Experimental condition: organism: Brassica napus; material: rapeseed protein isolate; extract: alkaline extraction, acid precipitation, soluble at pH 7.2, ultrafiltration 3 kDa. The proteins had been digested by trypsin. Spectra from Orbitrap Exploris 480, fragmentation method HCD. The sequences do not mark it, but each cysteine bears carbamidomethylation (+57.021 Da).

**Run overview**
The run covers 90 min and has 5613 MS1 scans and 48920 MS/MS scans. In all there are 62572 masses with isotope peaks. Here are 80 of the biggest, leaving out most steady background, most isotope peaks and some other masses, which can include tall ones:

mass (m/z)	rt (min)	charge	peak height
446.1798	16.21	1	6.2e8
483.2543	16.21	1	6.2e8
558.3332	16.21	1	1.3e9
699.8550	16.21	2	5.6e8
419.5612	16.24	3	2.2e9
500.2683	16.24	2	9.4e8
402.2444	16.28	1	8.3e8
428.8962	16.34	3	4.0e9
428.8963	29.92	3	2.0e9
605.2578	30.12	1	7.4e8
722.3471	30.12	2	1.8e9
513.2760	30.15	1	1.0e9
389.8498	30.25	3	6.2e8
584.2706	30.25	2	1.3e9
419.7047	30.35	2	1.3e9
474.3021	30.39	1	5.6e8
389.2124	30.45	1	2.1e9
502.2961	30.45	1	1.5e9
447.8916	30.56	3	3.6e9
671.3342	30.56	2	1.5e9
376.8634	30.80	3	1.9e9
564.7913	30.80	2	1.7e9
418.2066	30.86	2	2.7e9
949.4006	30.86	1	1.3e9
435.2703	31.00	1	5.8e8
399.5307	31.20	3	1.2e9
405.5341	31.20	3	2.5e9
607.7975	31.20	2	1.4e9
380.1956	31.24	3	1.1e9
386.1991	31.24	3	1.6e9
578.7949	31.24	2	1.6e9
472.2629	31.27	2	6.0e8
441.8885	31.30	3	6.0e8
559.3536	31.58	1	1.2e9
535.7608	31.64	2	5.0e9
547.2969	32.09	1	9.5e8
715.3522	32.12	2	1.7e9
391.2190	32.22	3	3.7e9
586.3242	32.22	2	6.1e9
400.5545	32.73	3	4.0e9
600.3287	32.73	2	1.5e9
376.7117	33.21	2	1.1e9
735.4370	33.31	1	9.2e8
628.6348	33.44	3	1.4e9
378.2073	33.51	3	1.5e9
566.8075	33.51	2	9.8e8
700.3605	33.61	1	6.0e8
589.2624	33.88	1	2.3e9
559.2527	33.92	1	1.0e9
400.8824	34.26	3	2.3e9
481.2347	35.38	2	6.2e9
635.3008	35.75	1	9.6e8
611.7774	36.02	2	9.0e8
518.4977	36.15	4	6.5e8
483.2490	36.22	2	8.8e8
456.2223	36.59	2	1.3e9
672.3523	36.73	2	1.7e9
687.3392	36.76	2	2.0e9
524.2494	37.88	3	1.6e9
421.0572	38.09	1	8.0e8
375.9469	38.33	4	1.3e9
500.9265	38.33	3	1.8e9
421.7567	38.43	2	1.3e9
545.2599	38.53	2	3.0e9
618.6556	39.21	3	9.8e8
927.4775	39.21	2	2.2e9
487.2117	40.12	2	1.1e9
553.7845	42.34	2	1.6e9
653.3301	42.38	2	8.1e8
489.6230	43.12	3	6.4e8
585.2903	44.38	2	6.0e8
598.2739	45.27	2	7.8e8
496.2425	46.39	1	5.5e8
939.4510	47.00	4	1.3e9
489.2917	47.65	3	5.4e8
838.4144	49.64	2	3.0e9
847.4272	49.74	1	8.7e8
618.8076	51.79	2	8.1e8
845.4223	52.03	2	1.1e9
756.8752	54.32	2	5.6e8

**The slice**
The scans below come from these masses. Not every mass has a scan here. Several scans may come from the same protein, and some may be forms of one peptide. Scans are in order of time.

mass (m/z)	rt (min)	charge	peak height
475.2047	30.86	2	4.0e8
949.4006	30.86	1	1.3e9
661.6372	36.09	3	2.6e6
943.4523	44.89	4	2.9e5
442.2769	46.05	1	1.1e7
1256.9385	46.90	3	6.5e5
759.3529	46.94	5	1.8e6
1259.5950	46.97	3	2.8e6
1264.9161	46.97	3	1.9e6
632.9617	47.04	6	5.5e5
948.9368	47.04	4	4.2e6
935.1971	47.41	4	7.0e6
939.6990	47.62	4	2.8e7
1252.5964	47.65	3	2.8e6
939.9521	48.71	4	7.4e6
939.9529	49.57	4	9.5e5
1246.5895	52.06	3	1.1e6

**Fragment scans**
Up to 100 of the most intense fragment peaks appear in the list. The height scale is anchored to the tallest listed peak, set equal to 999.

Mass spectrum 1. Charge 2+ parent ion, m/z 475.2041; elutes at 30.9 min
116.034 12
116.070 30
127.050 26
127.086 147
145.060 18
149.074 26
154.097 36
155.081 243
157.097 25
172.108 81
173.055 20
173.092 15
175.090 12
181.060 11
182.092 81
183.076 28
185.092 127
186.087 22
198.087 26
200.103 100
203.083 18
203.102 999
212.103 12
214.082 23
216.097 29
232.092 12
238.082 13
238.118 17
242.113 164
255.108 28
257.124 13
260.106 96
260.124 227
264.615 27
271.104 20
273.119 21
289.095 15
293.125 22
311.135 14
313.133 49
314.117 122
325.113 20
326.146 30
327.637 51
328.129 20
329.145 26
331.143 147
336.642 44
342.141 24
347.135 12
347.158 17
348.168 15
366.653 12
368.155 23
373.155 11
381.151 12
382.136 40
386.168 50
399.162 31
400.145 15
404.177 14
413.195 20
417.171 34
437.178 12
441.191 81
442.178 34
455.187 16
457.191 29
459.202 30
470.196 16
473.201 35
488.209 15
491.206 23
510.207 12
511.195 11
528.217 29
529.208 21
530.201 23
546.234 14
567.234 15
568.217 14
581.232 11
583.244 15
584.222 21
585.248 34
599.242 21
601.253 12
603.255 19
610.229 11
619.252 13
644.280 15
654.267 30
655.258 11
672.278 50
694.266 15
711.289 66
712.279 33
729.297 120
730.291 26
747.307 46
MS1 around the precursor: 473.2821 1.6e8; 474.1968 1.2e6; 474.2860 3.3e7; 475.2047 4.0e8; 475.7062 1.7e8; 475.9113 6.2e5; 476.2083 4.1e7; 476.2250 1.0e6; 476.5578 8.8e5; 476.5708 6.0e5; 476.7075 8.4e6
Identified fragments:
y2+ +PS	203.102
y3+ +G	260.124
y4+ +S	347.158
y5+ +G	404.177
y6+ +S	491.206
b2+ +QA	200.103
b3+ +M	331.143
b4+ +Q	459.202
b5+ +S	546.234
b6+ +G	603.255
b8+ +SG	747.307
y2-H2O+	185.092
y3-H2O+	242.113
y4-H2O+	329.145
y5-H2O+	386.168
y6-H2O+	473.201
y7-H2O+	601.253
b2-H2O+	182.092
b2-NH3+	183.076
b3-H2O+	313.133
b3-NH3+	314.117
b4-H2O+	441.191
b4-NH3+	442.178
b5-NH3+	529.208
b6-H2O+	585.248
b7-H2O+	672.278
b8-H2O+	729.297
a2+	172.108
int(SG-H2O)	127.050
int(GP-CO)	127.086
int(SG)	145.060
int(GP)	155.081
int(AM-CO)	175.090
int(QS-H2O)	198.087
int(AM)	203.083
int(SGS-H2O)	214.082
int(QS)	216.097
int(SGS)	232.092
int(QSG-H2O)	255.108
int(MQ)	260.106
int(QSG)	273.119
Sequence: QAMQSGSGPS
Certainty: 99%

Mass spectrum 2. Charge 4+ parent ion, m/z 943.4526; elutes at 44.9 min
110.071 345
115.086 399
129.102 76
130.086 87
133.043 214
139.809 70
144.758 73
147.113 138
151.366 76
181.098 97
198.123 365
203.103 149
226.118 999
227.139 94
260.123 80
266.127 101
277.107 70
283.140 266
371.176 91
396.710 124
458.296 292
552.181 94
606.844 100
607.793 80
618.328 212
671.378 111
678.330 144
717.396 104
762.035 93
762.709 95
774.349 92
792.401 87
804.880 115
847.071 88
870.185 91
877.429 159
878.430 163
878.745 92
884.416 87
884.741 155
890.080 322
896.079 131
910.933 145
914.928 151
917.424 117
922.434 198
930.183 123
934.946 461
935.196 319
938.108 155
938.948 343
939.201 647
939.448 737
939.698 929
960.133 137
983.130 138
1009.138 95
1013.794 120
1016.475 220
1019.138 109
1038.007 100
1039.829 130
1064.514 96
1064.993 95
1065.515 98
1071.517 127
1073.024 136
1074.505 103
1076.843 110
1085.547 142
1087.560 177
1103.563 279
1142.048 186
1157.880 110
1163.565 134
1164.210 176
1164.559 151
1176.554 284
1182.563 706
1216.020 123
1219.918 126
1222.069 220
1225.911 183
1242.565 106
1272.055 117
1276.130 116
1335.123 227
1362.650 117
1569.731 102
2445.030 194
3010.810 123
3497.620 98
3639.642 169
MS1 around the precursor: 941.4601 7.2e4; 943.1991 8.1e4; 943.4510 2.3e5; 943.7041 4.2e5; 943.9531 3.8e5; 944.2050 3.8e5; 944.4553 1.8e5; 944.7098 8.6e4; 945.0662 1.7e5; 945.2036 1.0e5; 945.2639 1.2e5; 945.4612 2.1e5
Identified fragments:
y1+ +K	147.113
y4+ +PTL	458.296
y5+ +C	618.328
y6+ +V	717.396
y7+ +C	877.429
y9+ +P(ox)L	1103.563
y15++	934.946
y19++	1216.020
y28+++	1163.565
y29+++ +G	1182.563
b2+ +PQ	226.118
b3+ +G	283.140
b7+	792.401
b7++	396.710
b11++	606.844
b17++	1016.475
b18++ +L	1073.024
b21+++ +HQE	847.071
b22+++ +E	890.080
y1-H2O+	129.102
y1-NH3+	130.086
y9-H2O+	1085.547
y10-H2O++	607.793
y13-H2O++	804.880
b18-NH3++	1064.514
a2+	198.123
precursor-H2O++++	938.948
precursor-NH3++++	939.201
int(P(ox)L)	227.139
int(HQ)	266.127
imm. H	110.071
imm. C(cam)	133.043
y7+ isotope	878.430
precursor-NH3++++ isotope	939.448
precursor-NH3++++ 2nd isotope	939.698
Sequence: PQGPQQRPPLLQQCCNELHQEEP(ox)LCVCPTLK
Certainty: 55%
Competing matches: PQGPQQRPPLLQQCCNELH(ox)QEEPLCVCPTLK (prob. 15%)
Positional isomers that this scan does not fully resolve.

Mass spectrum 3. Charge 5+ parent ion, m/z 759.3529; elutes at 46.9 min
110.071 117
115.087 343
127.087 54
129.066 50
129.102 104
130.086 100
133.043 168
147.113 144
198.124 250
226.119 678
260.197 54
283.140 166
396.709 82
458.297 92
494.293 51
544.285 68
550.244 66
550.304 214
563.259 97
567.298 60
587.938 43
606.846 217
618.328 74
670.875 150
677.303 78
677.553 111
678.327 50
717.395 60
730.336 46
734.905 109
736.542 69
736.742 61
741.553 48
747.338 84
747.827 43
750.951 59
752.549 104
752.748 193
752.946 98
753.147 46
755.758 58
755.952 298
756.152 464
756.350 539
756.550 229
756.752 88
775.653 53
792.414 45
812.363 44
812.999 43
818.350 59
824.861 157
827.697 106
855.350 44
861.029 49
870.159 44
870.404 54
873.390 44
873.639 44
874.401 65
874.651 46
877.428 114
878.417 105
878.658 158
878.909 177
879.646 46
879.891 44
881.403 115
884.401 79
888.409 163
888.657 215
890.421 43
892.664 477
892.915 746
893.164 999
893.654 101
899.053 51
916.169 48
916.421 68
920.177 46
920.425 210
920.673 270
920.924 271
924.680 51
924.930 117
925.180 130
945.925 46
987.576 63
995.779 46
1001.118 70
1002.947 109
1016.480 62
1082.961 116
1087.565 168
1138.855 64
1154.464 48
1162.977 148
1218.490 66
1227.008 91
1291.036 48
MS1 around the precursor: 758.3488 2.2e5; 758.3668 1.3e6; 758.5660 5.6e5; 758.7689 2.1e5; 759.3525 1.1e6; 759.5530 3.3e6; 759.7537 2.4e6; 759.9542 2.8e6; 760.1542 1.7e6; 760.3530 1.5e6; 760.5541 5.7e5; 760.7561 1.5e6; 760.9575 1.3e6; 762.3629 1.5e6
Identified fragments:
y1+ +K	147.113
y2+ +L	260.197
y4+ +PT	458.297
y5+ +C	618.328
y6+ +V	717.395
y7+ +C	877.428
y9+ +PL	1087.565
y9++	544.285
y13++	824.861
y13+++	550.244
y14++ +L	881.403
y14+++	587.938
y15++ +E	945.925
y16++ +N	1002.947
y17++ +C	1082.961
y18++ +C	1162.977
y18+++	775.653
y19++ +Q	1227.008
y19+++	818.350
y20++ +Q	1291.036
y20+++	861.029
y24+++	1001.118
b2+ +PQ	226.119
b3+ +G	283.140
b7+	792.414
b7++	396.709
b10++ +PPL	550.304
b11++ +L	606.846
b12++ +Q	670.875
b13++ +Q	734.905
b17++	1016.480
y1-H2O+	129.102
y1-NH3+	130.086
y12-H2O++	747.338
y12-NH3++	747.827
y18-NH3++	1154.464
y19-NH3++	1218.490
a2+	198.124
precursor-H2O^5	755.758
precursor-NH3^5	755.952
imm. H	110.071
imm. C(cam)	133.043
precursor-NH3^5 isotope	756.152
precursor-NH3^5 2nd isotope	756.350
precursor-NH3^5 3rd isotope	756.550
Sequence: PQGPQQRPPLLQQCCNELHQEEPLCVCPTLK with a potassium ion in place of a proton (+37.956 Da); the site is not settled
Certainty: 90%

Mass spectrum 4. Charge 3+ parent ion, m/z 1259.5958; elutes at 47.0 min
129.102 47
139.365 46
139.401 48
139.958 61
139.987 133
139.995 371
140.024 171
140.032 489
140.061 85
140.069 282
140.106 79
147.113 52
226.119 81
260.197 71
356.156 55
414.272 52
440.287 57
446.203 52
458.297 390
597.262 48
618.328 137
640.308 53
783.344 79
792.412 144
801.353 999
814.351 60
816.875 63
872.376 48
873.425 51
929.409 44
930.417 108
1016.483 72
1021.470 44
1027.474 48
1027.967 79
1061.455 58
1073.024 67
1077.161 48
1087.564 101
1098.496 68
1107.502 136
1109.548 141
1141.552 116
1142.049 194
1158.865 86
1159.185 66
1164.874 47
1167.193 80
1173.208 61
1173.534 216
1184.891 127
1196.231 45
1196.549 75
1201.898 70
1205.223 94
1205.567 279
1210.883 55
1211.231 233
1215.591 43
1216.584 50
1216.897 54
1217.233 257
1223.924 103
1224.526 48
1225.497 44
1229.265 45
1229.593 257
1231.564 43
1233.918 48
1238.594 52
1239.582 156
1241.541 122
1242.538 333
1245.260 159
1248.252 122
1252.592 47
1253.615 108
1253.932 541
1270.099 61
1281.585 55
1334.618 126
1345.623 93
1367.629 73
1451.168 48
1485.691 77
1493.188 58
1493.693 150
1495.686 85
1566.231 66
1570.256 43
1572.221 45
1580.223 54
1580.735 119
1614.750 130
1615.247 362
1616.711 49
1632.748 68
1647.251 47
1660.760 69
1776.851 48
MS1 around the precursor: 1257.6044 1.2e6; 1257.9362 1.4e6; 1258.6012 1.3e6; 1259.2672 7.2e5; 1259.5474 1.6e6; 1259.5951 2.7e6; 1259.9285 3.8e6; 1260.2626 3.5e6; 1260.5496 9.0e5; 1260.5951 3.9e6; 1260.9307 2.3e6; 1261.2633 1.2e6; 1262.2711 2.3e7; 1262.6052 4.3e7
Identified fragments:
y1+ +K	147.113
y2+ +L	260.197
y4+ +PT	458.297
y5+ +C	618.328
y9+	1087.564
y10+ +E(na)	1238.594
y11+ +E	1367.629
y12+ +Q	1495.686
y13+ +H	1632.748
y13++	816.875
y14++ +L	873.425
y24++	1493.188
b2+ +PQ	226.119
b7+	792.412
b17++	1016.483
b18++ +L	1073.024
b19++ +H	1141.552
b20++ +Q	1205.567
b21++ +E	1270.099
b22++ +E(na)	1345.623
b26++	1580.223
y1-H2O+	129.102
y4-H2O+	440.287
y13-H2O+	1614.750
precursor-NH3+++	1253.932
b19++ isotope	1142.049
y24++ isotope	1493.693
b26++ isotope	1580.735
Sequence: PQGPQQRPPLLQQCCNELHQEEPLCVCPTLK + a sodium ion in place of a proton (+21.982 Da) (site open)
Certainty: 40%

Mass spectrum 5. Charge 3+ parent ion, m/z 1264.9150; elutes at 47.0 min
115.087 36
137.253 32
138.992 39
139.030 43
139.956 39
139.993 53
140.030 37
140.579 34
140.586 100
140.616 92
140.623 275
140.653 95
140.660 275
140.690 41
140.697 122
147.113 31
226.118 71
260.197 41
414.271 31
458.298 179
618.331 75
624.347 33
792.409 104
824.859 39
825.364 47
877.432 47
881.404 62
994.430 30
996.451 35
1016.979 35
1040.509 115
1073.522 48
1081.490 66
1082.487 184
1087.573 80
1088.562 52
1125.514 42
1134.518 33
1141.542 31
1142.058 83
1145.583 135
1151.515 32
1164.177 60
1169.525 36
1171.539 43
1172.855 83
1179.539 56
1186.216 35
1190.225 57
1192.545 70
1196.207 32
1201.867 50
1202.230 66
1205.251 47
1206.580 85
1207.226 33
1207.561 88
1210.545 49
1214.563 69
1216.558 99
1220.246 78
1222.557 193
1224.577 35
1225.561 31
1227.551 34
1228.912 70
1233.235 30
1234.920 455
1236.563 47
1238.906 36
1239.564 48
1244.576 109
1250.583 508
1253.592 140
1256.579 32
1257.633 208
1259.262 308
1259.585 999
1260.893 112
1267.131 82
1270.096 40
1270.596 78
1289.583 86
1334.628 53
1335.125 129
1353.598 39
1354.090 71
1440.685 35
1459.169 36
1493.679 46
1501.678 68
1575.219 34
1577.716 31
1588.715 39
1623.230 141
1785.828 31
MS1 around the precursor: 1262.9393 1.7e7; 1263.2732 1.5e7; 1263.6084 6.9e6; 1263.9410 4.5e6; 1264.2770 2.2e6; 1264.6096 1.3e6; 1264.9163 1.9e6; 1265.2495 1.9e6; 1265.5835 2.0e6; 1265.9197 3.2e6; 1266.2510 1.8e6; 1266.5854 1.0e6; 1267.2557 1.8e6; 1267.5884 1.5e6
Identified fragments:
y1+ +K	147.113
y2+ +L	260.197
y4+ +PT	458.298
y5+ +C	618.331
y7+ +CV	877.432
y9+ +PL	1087.573
y13++	824.859
y14++ +L	881.404
b2+ +PQ	226.118
b7+	792.409
b19++	1141.542
b21++ +QE	1270.096
b22++ +E(ca)	1353.598
y10-H2O+	1236.563
y16-NH3++	994.430
precursor-NH3+++	1259.262
y13++ isotope	825.364
precursor-NH3+++ isotope	1259.585
b21++ isotope	1270.596
b22++ isotope	1354.090
Sequence: PQGPQQRPPLLQQCCNELHQEEPLCVCPTLK with a calcium ion in place of two protons (+37.947 Da); the site is not settled
Certainty: 40%

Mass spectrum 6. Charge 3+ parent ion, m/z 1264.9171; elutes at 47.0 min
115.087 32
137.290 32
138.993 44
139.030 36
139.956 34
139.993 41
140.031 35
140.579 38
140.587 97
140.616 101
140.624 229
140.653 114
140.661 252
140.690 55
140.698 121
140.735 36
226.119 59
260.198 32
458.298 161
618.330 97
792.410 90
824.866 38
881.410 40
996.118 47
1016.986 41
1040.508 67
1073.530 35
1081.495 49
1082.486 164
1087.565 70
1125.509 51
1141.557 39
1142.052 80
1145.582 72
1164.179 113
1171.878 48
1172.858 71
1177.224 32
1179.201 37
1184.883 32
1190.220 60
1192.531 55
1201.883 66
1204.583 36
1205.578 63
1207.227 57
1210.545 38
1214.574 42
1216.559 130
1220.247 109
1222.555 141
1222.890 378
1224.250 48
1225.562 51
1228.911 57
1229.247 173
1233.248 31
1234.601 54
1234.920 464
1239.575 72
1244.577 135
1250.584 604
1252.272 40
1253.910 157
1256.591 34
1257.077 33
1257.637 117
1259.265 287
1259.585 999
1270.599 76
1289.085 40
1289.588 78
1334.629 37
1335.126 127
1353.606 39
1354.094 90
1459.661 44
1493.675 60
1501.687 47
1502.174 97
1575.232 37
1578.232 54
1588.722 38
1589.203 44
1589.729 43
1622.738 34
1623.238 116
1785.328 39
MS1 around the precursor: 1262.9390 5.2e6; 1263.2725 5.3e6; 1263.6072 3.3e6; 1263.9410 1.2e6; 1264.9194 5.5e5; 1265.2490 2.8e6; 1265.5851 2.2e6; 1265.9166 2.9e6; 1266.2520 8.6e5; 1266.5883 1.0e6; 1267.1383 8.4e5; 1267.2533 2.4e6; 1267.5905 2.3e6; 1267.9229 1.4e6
Identified fragments:
y2+ +LK	260.198
y4+ +PT	458.298
y5+ +C	618.330
y9+	1087.565
y13++	824.866
y14++ +L	881.410
b2+ +PQ	226.119
b7+	792.410
b19++	1141.557
b20++ +Q	1205.578
b21++ +E(ca)	1289.085
b22++ +E	1353.606
precursor-NH3+++	1259.265
b19++ isotope	1142.052
b21++ isotope	1289.588
Sequence: PQGPQQRPPLLQQCCNELHQEEPLCVCPTLK, carrying a calcium ion in place of two protons (+37.947 Da) at an undetermined site
Certainty: 40%

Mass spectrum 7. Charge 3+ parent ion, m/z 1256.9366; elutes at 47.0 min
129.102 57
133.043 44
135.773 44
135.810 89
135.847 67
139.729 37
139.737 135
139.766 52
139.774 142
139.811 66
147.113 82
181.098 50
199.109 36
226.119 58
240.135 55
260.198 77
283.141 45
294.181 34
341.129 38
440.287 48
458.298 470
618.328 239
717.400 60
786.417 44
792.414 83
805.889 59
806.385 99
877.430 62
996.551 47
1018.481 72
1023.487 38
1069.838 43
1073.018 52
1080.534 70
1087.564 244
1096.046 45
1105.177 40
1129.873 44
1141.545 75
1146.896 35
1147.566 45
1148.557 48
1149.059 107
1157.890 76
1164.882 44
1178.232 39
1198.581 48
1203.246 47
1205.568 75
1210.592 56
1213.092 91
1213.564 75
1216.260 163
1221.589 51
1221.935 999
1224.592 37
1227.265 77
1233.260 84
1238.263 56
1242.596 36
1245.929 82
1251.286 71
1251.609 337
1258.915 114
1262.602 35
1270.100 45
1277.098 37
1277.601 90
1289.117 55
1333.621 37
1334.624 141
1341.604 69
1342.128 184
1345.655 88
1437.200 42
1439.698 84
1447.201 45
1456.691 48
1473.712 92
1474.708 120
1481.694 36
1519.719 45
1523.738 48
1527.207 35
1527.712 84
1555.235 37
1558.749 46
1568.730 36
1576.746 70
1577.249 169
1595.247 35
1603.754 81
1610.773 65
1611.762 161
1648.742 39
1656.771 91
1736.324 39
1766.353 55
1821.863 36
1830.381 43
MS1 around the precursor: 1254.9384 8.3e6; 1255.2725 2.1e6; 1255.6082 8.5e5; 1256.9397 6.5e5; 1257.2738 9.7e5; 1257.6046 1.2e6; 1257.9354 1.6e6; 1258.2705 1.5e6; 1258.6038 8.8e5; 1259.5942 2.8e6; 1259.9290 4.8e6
Relative to scan 3, this peptide measures about 23.94 Da lighter. The peaks in common include scan 3's b7+, y1+, y2+, y4+, y5+, y6+, y7+ and y9+.
Identified fragments:
y1+ +K	147.113
y2+ +L	260.198
y4+ +PT	458.298
y5+ +C	618.328
y6+ +V	717.400
y7+ +C	877.430
y9+ +PL	1087.564
y11+ +EE	1345.655
y12+ +Q	1473.712
y13+ +H	1610.773
y13++	805.889
y30+++	1224.592
b2+ +PQ	226.119
b3+ +G	283.141
b7+	792.414
b17++	1023.487
b19++ +LH	1148.557
b21++ +QE	1277.098
y1-H2O+	129.102
y4-H2O+	440.287
y12-NH3+	1456.691
y25-NH3++	1558.749
imm. C(cam)	133.043
y13++ isotope	806.385
b19++ isotope	1149.059
b21++ isotope	1277.601
y12+ isotope	1474.708
Sequence: PQGPQQRPPLLQQCCNE(me)LHQEEPLCVCPTLK
Certainty: 75%

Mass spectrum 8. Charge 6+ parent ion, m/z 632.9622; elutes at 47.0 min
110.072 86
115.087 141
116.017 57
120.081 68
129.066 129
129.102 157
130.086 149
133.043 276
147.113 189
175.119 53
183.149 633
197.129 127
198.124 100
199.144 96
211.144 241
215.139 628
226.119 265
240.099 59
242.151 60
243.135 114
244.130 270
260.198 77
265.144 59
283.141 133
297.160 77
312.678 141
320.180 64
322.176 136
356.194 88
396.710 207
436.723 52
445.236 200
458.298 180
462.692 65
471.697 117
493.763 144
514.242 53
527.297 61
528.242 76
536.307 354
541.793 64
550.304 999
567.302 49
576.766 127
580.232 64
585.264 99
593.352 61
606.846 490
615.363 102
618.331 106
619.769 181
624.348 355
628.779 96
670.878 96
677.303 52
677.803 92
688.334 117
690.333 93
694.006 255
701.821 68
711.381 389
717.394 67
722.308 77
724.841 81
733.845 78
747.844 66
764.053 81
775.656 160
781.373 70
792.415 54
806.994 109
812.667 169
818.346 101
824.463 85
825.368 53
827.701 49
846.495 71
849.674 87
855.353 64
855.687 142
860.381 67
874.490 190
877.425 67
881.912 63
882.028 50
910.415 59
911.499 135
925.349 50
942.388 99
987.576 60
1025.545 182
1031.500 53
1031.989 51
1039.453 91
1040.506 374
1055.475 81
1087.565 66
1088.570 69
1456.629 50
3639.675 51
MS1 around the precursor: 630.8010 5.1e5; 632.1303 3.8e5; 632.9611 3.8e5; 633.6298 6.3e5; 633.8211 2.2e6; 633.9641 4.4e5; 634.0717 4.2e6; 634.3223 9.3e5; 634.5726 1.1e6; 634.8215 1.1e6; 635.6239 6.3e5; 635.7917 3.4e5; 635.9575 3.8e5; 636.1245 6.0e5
Same neutral mass as scan 3, at another charge and at about the same time. A modification may sit on another residue here, which would move the fragments between the two sites. The peaks in common include that scan's y2+, y4+, y5+, y6+, y7+, y9+, y18+++ and y19+++.
Identified fragments:
y1+ +K	147.113
y2+ +L	260.198
y4+ +PT	458.298
y5+ +C	618.331
y6+ +V	717.394
y7+ +C	877.425
y9+ +PL	1087.565
y17+++	722.308
y18+++ +C	775.656
y19+++ +Q	818.346
b2+ +PQ	226.119
b3+ +G	283.141
b7+	792.415
b7++	396.710
b8++ +P	445.236
b9++ +P	493.763
b10++ +L	550.304
b11++ +L	606.846
b12++ +Q	670.878
y1-H2O+	129.102
y1-NH3+	130.086
b8-NH3++	436.723
b10-NH3++	541.793
a2+	198.124
imm. H	110.072
imm. C(cam)	133.043
y9+ isotope	1088.570
Sequence: PQGPQQRPPLLQQCCNELHQEEPLCVCPTLK with a calcium ion in place of two protons (+37.947 Da) (unlocalised)
Certainty: 90%

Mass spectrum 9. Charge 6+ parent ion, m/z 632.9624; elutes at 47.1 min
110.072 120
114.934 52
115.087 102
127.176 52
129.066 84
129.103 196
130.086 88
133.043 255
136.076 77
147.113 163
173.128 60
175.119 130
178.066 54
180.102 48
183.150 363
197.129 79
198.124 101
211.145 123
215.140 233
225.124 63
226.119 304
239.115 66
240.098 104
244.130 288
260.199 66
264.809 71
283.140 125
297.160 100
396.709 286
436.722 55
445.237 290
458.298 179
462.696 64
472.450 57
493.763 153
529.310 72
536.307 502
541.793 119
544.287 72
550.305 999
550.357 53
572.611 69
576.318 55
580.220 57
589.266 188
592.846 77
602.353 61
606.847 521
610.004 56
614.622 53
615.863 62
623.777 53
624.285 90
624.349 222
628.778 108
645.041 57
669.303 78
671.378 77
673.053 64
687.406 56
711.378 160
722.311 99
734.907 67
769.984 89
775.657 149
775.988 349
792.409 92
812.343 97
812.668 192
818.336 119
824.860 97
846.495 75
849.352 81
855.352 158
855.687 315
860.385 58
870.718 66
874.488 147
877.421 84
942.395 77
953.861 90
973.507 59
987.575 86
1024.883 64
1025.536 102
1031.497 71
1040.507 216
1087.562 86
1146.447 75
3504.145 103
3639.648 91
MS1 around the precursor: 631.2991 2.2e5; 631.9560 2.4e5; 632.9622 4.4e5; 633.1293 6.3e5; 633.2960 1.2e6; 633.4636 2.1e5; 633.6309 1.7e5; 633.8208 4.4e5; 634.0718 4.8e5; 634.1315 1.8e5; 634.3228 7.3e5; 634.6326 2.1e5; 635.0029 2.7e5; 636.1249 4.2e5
Same precursor as scan 8 and at about the same time. A modification may sit on another residue here, which would move the fragments between the two sites. Recurring here: scan 8's y1+, y2+, y4+, y7+, y9+, y17+++, y18+++ and y19+++.
Identified fragments:
y1+ +K	147.113
y2+ +L	260.199
y4+ +PT	458.298
y7+ +CVC	877.421
y9+ +PL	1087.562
y9++	544.287
y13++	824.860
y17+++	722.311
y18+++ +C	775.657
y19+++ +Q	818.336
b2+ +PQ	226.119
b3+ +G	283.140
b7+	792.409
b7++	396.709
b8++ +P	445.237
b9++ +P	493.763
b10++ +L	550.305
b11++ +L	606.847
b13++ +QQ	734.907
y1-H2O+	129.103
y1-NH3+	130.086
b8-NH3++	436.722
b10-NH3++	541.793
a2+	198.124
imm. H	110.072
imm. C(cam)	133.043
y18+++ isotope	775.988
Sequence: PQGPQQRPPLLQQCCNELHQEEPLCVCPTLK, carrying a calcium ion in place of two protons (+37.947 Da) at an undetermined site
Certainty: 90%

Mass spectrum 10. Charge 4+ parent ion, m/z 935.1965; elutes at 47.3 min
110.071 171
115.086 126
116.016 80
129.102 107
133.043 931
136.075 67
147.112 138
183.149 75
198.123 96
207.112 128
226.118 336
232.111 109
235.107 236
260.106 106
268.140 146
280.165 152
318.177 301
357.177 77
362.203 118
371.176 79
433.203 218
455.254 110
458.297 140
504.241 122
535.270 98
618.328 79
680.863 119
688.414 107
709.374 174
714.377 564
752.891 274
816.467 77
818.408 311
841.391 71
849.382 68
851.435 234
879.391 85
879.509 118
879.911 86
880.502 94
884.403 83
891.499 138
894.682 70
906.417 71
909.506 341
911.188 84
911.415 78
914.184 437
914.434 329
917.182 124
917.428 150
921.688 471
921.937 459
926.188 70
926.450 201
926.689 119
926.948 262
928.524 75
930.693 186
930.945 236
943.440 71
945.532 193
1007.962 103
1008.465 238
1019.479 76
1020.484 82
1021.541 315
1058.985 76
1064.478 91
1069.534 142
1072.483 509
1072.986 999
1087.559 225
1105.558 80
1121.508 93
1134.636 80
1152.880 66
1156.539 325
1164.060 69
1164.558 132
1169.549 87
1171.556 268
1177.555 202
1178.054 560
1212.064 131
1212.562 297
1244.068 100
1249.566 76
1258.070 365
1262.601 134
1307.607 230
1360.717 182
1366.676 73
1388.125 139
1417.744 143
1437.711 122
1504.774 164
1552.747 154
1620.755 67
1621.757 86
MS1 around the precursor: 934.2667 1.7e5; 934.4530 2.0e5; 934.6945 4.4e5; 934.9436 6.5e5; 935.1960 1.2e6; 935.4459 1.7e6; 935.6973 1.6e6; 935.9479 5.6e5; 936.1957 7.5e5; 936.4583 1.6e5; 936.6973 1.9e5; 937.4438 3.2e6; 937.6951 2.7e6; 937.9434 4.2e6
Identified fragments:
y1+ +K	147.112
y4+ +PTL	458.297
y5+ +C	618.328
y9+	1087.559
y15++	926.948
y29+++	1171.556
b2+ +PQ	226.118
b16++	943.440
b17++ +E	1007.962
b21+++	841.391
b22+++ +E	884.403
y1-H2O+	129.102
a2+	198.123
precursor-H2O++++	930.693
precursor-NH3++++	930.945
imm. H	110.071
imm. C(cam)	133.043
b17++ isotope	1008.465
Sequence: PQGPQQRPPLLQQCCN(-nh3)ELHQEEPLCVCPTLK
Certainty: 10%
Competing matches: PQGPQQRPPLLQ(-nh3)QCCNELHQEEPLCVCPTLK (prob. 5%); PQGPQQRPPLLQQ(-nh3)CCNELHQEEPLCVCPTLK (prob. 5%); PQGPQ(-nh3)QRPPLLQQCCNELHQEEPLCVCPTLK (prob. 5%)
Positional isomers that this scan does not fully resolve.

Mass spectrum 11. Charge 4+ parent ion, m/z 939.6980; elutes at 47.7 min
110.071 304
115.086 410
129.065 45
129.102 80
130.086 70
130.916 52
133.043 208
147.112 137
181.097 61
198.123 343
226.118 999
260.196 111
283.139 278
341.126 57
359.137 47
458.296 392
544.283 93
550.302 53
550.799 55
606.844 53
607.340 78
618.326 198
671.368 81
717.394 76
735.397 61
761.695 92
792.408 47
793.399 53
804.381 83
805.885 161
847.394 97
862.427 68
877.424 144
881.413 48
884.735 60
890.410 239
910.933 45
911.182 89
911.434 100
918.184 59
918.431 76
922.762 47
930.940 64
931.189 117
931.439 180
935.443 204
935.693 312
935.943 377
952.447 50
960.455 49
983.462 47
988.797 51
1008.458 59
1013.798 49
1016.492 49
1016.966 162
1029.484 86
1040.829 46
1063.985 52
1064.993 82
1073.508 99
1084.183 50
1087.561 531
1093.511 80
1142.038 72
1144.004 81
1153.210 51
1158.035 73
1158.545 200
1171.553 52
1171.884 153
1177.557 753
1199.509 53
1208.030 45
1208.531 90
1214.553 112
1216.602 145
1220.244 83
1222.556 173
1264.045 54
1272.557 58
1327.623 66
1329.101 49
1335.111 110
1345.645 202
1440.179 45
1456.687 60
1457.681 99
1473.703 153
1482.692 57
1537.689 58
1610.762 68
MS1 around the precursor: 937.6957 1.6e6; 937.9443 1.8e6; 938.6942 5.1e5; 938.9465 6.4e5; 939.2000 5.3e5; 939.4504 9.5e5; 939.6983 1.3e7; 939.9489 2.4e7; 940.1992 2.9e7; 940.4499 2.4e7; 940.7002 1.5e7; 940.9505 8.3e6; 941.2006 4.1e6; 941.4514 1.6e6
Against scan 3, the neutral mass is about 36.97 Da lighter. The peaks in common include that scan's y1+, y2+, y4+, y5+, y6+, y7+, y9+ and y9++. Moved by the same mass, divided by the ion's charge: that scan's y20++ to 1272.557, y24+++ to 988.797.
Identified fragments:
y1+ +K	147.112
y2+ +L	260.196
y4+ +PT	458.296
y5+ +C	618.326
y6+ +V	717.394
y7+ +C	877.424
y9+ +PL	1087.561
y9++	544.283
y10+ +E	1216.602
y11+ +E	1345.645
y12+ +Q	1473.703
y13+ +H	1610.762
y13++	805.885
y14++ +L	862.427
y17++ +CNE	1063.985
y18++ +C	1144.004
y19++ +Q	1208.030
y20++ +Q(deam)	1272.557
y21++ +L	1329.101
y24++ +PPL	1482.692
y24+++	988.797
y25+++ +R	1040.829
y28+++ +PQQ	1158.545
y29+++ +G	1177.557
y30+++ +Q	1220.244
b2+ +PQ	226.118
b3+ +G	283.139
b7+	792.408
b10++ +PPL	550.302
b11++ +L	606.844
b12++ +Q(deam)	671.368
b13++ +Q	735.397
b16++ +CCN	952.447
b17++ +E	1016.966
b18++ +L	1073.508
b19++ +H	1142.038
b19+++	761.695
b20+++ +Q	804.381
b21+++ +E	847.394
b22++ +E	1335.111
b22+++	890.410
b23+++ +P	922.762
b24++ +L	1440.179
b24+++	960.455
b25+++ +C	1013.798
y1-H2O+	129.102
y1-NH3+	130.086
y11-H2O+	1327.623
y12-NH3+	1456.687
y15-NH3++	918.431
y19-NH3++	1199.509
y20-NH3++	1264.045
b17-NH3++	1008.458
b18-NH3++	1064.993
a2+	198.123
precursor-NH3++++	935.443
int(CPT-H2O)	341.126
int(CPT)	359.137
imm. H	110.071
imm. C(cam)	133.043
b10++ isotope	550.799
b11++ isotope	607.340
precursor-NH3++++ isotope	935.693
precursor-NH3++++ 2nd isotope	935.943
y19++ isotope	1208.531
y12-NH3+ isotope	1457.681
Sequence: PQGPQQRPPLLQ(deam)QCCNELHQEEPLCVCPTLK
Certainty: 90%
Competing matches: PQGPQQRPPLLQQ(deam)CCNELHQEEPLCVCPTLK (prob. 5%)
Positional isomers that this scan does not fully resolve.

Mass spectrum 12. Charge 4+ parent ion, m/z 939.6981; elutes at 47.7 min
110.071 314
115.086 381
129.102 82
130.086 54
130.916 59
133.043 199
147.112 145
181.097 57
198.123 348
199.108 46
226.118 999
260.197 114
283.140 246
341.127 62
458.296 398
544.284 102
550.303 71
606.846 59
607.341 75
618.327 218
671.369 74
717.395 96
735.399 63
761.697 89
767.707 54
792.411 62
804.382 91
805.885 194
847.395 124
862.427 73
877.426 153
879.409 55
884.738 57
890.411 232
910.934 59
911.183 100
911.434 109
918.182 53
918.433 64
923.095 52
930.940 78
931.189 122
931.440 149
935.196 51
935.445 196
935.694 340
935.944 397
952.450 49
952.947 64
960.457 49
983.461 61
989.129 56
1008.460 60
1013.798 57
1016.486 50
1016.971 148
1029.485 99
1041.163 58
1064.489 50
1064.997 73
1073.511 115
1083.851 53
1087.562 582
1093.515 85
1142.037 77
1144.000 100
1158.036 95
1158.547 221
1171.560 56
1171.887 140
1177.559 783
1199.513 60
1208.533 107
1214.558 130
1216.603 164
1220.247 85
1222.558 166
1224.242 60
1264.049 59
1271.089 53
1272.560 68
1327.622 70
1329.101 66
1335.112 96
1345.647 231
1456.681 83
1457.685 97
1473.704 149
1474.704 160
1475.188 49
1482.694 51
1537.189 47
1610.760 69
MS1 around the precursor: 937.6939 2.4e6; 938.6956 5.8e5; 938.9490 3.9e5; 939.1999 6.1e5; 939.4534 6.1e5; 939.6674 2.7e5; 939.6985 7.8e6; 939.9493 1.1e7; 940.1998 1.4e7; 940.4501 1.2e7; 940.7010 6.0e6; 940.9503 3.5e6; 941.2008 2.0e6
Same precursor as scan 11 and at about the same time. Recurring here: that scan's y14++, y18++, y20++, y21++, y24++, y28+++, y29+++ and y30+++.
Identified fragments:
y1+ +K	147.112
y2+ +L	260.197
y4+ +PT	458.296
y5+ +C	618.327
y6+ +V	717.395
y7+ +C	877.426
y9+ +PL	1087.562
y9++	544.284
y10+ +E	1216.603
y11+ +E	1345.647
y12+ +Q	1473.704
y13+ +H	1610.760
y13++	805.885
y14++ +L	862.427
y18++	1144.000
y20++ +Q(deam)Q	1272.560
y21++ +L	1329.101
y24++ +PPL	1482.694
y28+++	1158.547
y29+++ +G	1177.559
y30+++ +Q	1220.247
b2+ +PQ	226.118
b3+ +G	283.140
b7+	792.411
b10++ +PPL	550.303
b11++ +L	606.846
b12++ +Q(deam)	671.369
b13++ +Q	735.399
b16++ +CCN	952.450
b17++ +E	1016.971
b18++ +L	1073.511
b19++ +H	1142.037
b19+++	761.697
b20+++ +Q	804.382
b21+++ +E	847.395
b22++ +E	1335.112
b22+++	890.411
b24+++ +PL	960.457
b25+++ +C	1013.798
y1-H2O+	129.102
y1-NH3+	130.086
y12-NH3+	1456.681
y15-NH3++	918.433
y19-NH3++	1199.513
y20-NH3++	1264.049
b17-NH3++	1008.460
b18-NH3++	1064.997
a2+	198.123
precursor-H2O++++	935.196
precursor-NH3++++	935.445
int(PT-H2O)	181.097
int(PT)	199.108
imm. H	110.071
imm. C(cam)	133.043
precursor-NH3++++ isotope	935.694
precursor-NH3++++ 2nd isotope	935.944
b16++ isotope	952.947
y12-NH3+ isotope	1457.685
y12+ isotope	1474.704
Sequence: PQGPQQRPPLLQ(deam)QCCNELHQEEPLCVCPTLK
Certainty: 70%
Competing matches: PQGPQQRPPLLQQ(deam)CCNELHQEEPLCVCPTLK (prob. 25%)
Positional isomers that this scan does not fully resolve.

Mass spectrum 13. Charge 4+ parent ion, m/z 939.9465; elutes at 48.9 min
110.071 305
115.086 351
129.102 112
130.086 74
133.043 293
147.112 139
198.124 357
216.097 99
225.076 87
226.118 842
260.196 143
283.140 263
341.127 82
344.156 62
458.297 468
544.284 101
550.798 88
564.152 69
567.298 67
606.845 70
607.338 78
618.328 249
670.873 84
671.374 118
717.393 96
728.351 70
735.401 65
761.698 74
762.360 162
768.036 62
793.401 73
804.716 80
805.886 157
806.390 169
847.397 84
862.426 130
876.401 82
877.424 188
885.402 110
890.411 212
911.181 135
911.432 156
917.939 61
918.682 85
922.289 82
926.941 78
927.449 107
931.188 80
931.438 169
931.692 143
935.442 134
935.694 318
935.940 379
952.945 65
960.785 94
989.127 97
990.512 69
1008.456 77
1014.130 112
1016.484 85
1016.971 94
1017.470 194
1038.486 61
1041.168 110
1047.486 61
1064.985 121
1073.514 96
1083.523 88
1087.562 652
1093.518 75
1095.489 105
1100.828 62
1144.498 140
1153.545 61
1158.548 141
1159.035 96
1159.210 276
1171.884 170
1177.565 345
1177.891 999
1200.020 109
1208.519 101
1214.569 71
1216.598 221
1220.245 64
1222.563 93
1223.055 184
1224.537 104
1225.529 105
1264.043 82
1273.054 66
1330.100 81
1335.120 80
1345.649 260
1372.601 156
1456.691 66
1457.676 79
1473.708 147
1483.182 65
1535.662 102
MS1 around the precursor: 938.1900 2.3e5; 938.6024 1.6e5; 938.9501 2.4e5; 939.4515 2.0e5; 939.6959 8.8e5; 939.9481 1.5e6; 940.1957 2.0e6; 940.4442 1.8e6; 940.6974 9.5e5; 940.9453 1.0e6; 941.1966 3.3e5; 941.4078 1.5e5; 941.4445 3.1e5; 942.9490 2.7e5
Identified fragments:
y1+ +K	147.112
y2+ +L	260.196
y4+ +PT	458.297
y5+ +C	618.328
y6+ +V	717.393
y7+ +C	877.424
y8+ +L	990.512
y9+ +P	1087.562
y9++	544.284
y10+ +E	1216.598
y11+ +E	1345.649
y12+ +Q	1473.708
y13++ +H	805.886
y14++ +L	862.426
y15++ +E	926.941
y18++ +CCN(deam)	1144.498
y19++ +Q	1208.519
y29+++	1177.891
b2+ +PQ	226.118
b3+ +G	283.140
b7+	793.401
b10++ +PPL	550.798
b11++ +L	607.338
b12++ +Q	671.374
b13++ +Q	735.401
b16++ +CCN(deam)	952.945
b17++ +E	1017.470
b20+++ +LHQ	804.716
b24+++	960.785
b25+++ +C	1014.130
y1-H2O+	129.102
y1-NH3+	130.086
y12-NH3+	1456.691
y12-H2O++	728.351
y15-H2O++	917.939
y19-NH3++	1200.020
y20-NH3++	1264.043
b17-H2O++	1008.456
b18-H2O++	1064.985
a2+	198.124
precursor-H2O++++	935.442
precursor-NH3++++	935.694
int(QCCN(deam))	564.152
imm. H	110.071
imm. C(cam)	133.043
y13++ isotope	806.390
y15++ isotope	927.449
precursor-NH3++++ isotope	935.940
Sequence: PQGPQQ(deam)RPPLLQQCCN(deam)ELHQEEPLCVCPTLK
Certainty: 35%
Competing matches: PQGPQ(deam)QRPPLLQQCCN(deam)ELHQEEPLCVCPTLK (prob. 35%); PQGPQ(deam)QRPPLLQQCCNELHQEEPLCVCPTLK picked at isotope +1 (prob. 5%); PQGPQQRPPLLQQCCN(deam)ELHQEEPLCVCPTLK picked at isotope +1 (prob. 5%)

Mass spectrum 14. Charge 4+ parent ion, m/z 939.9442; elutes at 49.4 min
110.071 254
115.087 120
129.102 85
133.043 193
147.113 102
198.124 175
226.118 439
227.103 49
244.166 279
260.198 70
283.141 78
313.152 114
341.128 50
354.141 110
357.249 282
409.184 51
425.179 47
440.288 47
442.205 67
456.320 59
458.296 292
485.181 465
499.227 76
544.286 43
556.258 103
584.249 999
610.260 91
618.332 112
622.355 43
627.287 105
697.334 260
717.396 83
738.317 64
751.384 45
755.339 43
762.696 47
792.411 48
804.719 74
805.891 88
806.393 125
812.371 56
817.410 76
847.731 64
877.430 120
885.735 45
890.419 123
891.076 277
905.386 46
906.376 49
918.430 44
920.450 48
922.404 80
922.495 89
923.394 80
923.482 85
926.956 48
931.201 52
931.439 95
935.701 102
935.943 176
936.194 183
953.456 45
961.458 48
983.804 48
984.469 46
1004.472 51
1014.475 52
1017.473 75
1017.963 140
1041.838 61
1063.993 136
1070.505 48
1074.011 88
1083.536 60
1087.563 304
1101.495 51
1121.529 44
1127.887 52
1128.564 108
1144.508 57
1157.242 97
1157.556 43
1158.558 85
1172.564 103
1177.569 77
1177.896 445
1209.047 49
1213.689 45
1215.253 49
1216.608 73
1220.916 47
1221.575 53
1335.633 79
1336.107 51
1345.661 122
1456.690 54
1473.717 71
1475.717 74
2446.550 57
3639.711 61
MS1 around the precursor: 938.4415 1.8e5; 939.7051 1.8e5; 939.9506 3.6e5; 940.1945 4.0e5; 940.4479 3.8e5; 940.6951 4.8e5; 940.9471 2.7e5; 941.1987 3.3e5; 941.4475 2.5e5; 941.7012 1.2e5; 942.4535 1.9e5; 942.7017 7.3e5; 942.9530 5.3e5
Identified fragments:
y1+ +K	147.113
y2+ +L	260.198
y4+ +PT	458.296
y5+ +C	618.332
y6+ +V	717.396
y7+ +C	877.430
y9+ +PL	1087.563
y9++	544.286
y10+ +E	1216.608
y11+ +E	1345.661
y12+ +Q	1473.717
y13++ +H	805.891
y15++ +EL	926.956
y16++ +N(deam)	984.469
y18++ +CC	1144.508
y29+++	1177.896
b2+ +PQ	226.118
b3+ +G	283.141
b7+	792.411
b17++	1017.473
b18++ +L	1074.011
b20+++ +HQ	804.719
b21+++ +E	847.731
b22++ +E	1335.633
y1-H2O+	129.102
y4-H2O+	440.288
y12-NH3+	1456.690
y15-NH3++	918.430
b14-H2O++	806.393
a2+	198.124
precursor-NH3++++	935.701
imm. H	110.071
imm. C(cam)	133.043
Sequence: PQGPQQRPPLLQQ(deam)CCN(deam)ELHQEEPLCVCPTLK
Certainty: 30%
Competing matches: PQGPQQRPPLLQ(deam)QCCN(deam)ELHQEEPLCVCPTLK (prob. 25%); PQGPQ(deam)QRPPLLQQCCN(deam)ELHQEEPLCVCPTLK (prob. 10%); PQGPQQ(deam)RPPLLQQCCN(deam)ELHQEEPLCVCPTLK (prob. 10%)
Positional isomers that this scan does not fully resolve.

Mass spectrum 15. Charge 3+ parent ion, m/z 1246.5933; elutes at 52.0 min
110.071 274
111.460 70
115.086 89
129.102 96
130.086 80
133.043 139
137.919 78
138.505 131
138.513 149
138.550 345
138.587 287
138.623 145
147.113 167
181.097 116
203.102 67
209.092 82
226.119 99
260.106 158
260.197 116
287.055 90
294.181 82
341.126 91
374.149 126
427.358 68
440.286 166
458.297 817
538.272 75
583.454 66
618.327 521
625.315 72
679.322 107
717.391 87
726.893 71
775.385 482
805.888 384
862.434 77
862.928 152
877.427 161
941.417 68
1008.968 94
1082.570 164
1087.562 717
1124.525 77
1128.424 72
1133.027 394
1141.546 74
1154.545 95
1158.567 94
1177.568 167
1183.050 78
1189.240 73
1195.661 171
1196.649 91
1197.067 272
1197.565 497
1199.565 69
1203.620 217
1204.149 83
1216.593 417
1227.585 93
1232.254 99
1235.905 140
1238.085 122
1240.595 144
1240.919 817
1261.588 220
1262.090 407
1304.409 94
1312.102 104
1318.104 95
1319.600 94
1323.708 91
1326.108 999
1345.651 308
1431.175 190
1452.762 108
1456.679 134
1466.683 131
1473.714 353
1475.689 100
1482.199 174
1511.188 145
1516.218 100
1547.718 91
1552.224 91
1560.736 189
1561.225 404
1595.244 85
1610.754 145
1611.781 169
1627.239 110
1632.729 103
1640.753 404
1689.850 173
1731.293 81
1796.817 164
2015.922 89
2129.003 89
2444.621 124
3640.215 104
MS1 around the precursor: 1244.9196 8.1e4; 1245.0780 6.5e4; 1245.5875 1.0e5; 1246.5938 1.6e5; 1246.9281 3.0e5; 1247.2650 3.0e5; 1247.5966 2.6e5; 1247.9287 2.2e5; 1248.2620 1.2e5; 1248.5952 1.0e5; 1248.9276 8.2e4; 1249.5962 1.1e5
Identified fragments:
y1+ +K	147.113
y2+ +L	260.197
y4+ +PT	458.297
y5+ +C	618.327
y6+ +V	717.391
y7+ +C	877.427
y9+ +PL	1087.562
y10+ +E	1216.593
y11+ +E	1345.651
y12+ +Q	1473.714
y13+ +H	1610.754
y13++	805.888
y14++ +L	862.434
y24++	1482.199
b2+ +PQ	226.119
b7+	775.385
b10+ +PPL	1082.570
b11+ +L	1195.661
b12+ +Q	1323.708
b19++	1133.027
b20++ +Q	1197.067
b21++ +E	1261.588
b22++ +E	1326.108
b24++ +PL	1431.175
b25++ +C	1511.188
b26++ +V	1560.736
b27++ +C	1640.753
y1-H2O+	129.102
y1-NH3+	130.086
y4-H2O+	440.286
y10-NH3+	1199.565
y12-NH3+	1456.679
y21-H2O++	1319.600
b2-NH3+	209.092
b19-NH3++	1124.525
b26-NH3++	1552.224
b29-NH3++	1731.293
precursor-H2O+++	1240.595
precursor-NH3+++	1240.919
int(CV)	260.106
imm. H	110.071
imm. C(cam)	133.043
y14++ isotope	862.928
b20++ isotope	1197.565
b21++ isotope	1262.090
b26++ isotope	1561.225
Sequence: PQGPQ(-nh3)QRPPLLQQCCNELHQEEPLCVCPTLK
Certainty: 35%
Competing matches: PQGPQQ(-nh3)RPPLLQQCCNELHQEEPLCVCPTLK (prob. 35%); PQ(-nh3)GPQQRPPLLQQCCNELHQEEPLCVCPTLK (prob. 5%)
Positional isomers that this scan does not fully resolve.

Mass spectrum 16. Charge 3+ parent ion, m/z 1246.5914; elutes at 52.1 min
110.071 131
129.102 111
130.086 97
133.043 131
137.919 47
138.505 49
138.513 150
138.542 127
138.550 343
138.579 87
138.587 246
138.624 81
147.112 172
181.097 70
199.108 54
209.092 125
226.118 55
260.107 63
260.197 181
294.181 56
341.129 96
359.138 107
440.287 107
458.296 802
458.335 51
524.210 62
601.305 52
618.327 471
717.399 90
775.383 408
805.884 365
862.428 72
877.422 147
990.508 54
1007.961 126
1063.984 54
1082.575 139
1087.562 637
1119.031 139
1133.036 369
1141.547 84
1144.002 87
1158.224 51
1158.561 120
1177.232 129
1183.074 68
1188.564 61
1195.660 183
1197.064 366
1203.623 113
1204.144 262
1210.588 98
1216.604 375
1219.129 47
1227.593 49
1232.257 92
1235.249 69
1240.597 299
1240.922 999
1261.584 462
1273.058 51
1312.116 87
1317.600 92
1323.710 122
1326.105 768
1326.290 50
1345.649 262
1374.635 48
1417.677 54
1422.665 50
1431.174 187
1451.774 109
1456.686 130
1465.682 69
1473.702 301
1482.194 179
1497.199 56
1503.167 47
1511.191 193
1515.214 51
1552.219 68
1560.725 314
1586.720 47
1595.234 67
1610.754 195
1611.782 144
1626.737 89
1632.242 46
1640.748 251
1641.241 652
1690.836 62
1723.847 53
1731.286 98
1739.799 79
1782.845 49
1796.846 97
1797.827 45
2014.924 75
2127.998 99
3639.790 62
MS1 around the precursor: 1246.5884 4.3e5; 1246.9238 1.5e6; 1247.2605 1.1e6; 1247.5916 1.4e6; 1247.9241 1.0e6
Identified fragments:
y1+ +K	147.112
y2+ +L	260.197
y4+ +PT	458.296
y5+ +C	618.327
y6+ +V	717.399
y7+ +C	877.422
y8+ +L	990.508
y9+ +P	1087.562
y10+ +E	1216.604
y11+ +E	1345.649
y12+ +Q	1473.702
y13+ +H	1610.754
y13++	805.884
y14+ +L	1723.847
y14++	862.428
y17++ +CNE	1063.984
y18++ +C	1144.002
y24++	1482.194
b2+ +PQ	226.118
b7+	775.383
b10+ +PPL	1082.575
b11+ +L	1195.660
b12+ +Q	1323.710
b13+ +Q	1451.774
b17+	2014.924
b17++	1007.961
b18+ +L	2127.998
b19++ +H	1133.036
b20++ +Q	1197.064
b21++ +E	1261.584
b22++ +E	1326.105
b23++ +P	1374.635
b24++ +L	1431.174
b25++ +C	1511.191
b26++ +V	1560.725
b27++ +C	1640.748
b29++ +PT	1739.799
y1-H2O+	129.102
y1-NH3+	130.086
y4-H2O+	440.287
y5-NH3+	601.305
y12-NH3+	1456.686
b2-NH3+	209.092
b22-NH3++	1317.600
b24-NH3++	1422.665
b26-NH3++	1552.219
b29-NH3++	1731.286
precursor-H2O+++	1240.597
precursor-NH3+++	1240.922
int(PT-H2O)	181.097
int(PT)	199.108
int(CV)	260.107
int(CPT-H2O)	341.129
int(CPT)	359.138
int(HQEE)	524.210
imm. H	110.071
imm. C(cam)	133.043
b27++ isotope	1641.241
Sequence: PQGPQ(-nh3)QRPPLLQQCCNELHQEEPLCVCPTLK
Certainty: 30%
Competing matches: PQGPQQ(-nh3)RPPLLQQCCNELHQEEPLCVCPTLK (prob. 30%); PQ(-nh3)GPQQRPPLLQQCCNELHQEEPLCVCPTLK (prob. 10%)
Positional isomers that this scan does not fully resolve.

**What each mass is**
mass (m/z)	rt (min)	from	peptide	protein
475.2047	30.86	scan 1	QAMQSGSGPS	NAP1 (or a close relative)
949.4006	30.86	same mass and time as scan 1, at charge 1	QAMQSGSGPS	NAP1 (or a close relative)
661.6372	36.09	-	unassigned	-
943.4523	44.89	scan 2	PQGPQQRPPLLQQCCNELHQEEP(ox)LCVCPTLK (uncertain)	NAP1 (or a close relative), if the peptide is right
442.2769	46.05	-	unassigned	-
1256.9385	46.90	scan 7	PQGPQQRPPLLQQCCNE(me)LHQEEPLCVCPTLK (uncertain)	NAP1 (or a close relative), if the peptide is right
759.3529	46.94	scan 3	PQGPQQRPPLLQQCCNELHQEEPLCVCPTLK and a potassium ion in place of a proton (+37.956 Da), position not fixed by the fragments	NAP1 (or a close relative)
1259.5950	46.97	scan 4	PQGPQQRPPLLQQCCNELHQEEPLCVCPTLK plus a sodium ion in place of a proton (+21.982 Da), site not determined (only a guess)	NAP1 (or a close relative), if the peptide is right
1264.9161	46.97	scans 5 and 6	PQGPQQRPPLLQQCCNELHQEEPLCVCPTLK and a calcium ion in place of two protons (+37.947 Da), position not fixed by the fragments (only a guess)	NAP1 (or a close relative), if the peptide is right
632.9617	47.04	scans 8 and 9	PQGPQQRPPLLQQCCNELHQEEPLCVCPTLK plus a calcium ion in place of two protons (+37.947 Da), site not determined	NAP1 (or a close relative)
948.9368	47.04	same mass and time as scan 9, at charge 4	PQGPQQRPPLLQQCCNELHQEEPLCVCPTLK with a calcium ion in place of two protons (+37.947 Da); the site is not settled	NAP1 (or a close relative)
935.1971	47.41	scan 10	PQGPQQRPPLLQQCCN(-nh3)ELHQEEPLCVCPTLK (only a guess)	NAP1 (or a close relative), if the peptide is right
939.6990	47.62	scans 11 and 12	PQGPQQRPPLLQ(deam)QCCNELHQEEPLCVCPTLK (site uncertain)	NAP1 (or a close relative)
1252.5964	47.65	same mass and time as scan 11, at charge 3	PQGPQQRPPLLQ(deam)QCCNELHQEEPLCVCPTLK (site uncertain)	NAP1 (or a close relative)
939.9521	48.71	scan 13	PQGPQQ(deam)RPPLLQQCCN(deam)ELHQEEPLCVCPTLK (modification uncertain)	NAP1 (or a close relative)
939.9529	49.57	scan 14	PQGPQQRPPLLQQ(deam)CCN(deam)ELHQEEPLCVCPTLK (only a guess)	NAP1 (or a close relative), if the peptide is right
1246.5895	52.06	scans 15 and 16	PQGPQ(-nh3)QRPPLLQQCCNELHQEEPLCVCPTLK (only a guess)	NAP1 (or a close relative), if the peptide is right

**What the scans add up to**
- Scans 1, 3, 8, 9, 11, 12 and 13: 2 peptides of Napin (NAP1, P17333). These scans cover residues 67-76 and 92-122 of its 180 residues. Each could also come from a close relative. Scans 2, 4, 5, 6, 7, 10, 14, 15 and 16 may belong here too.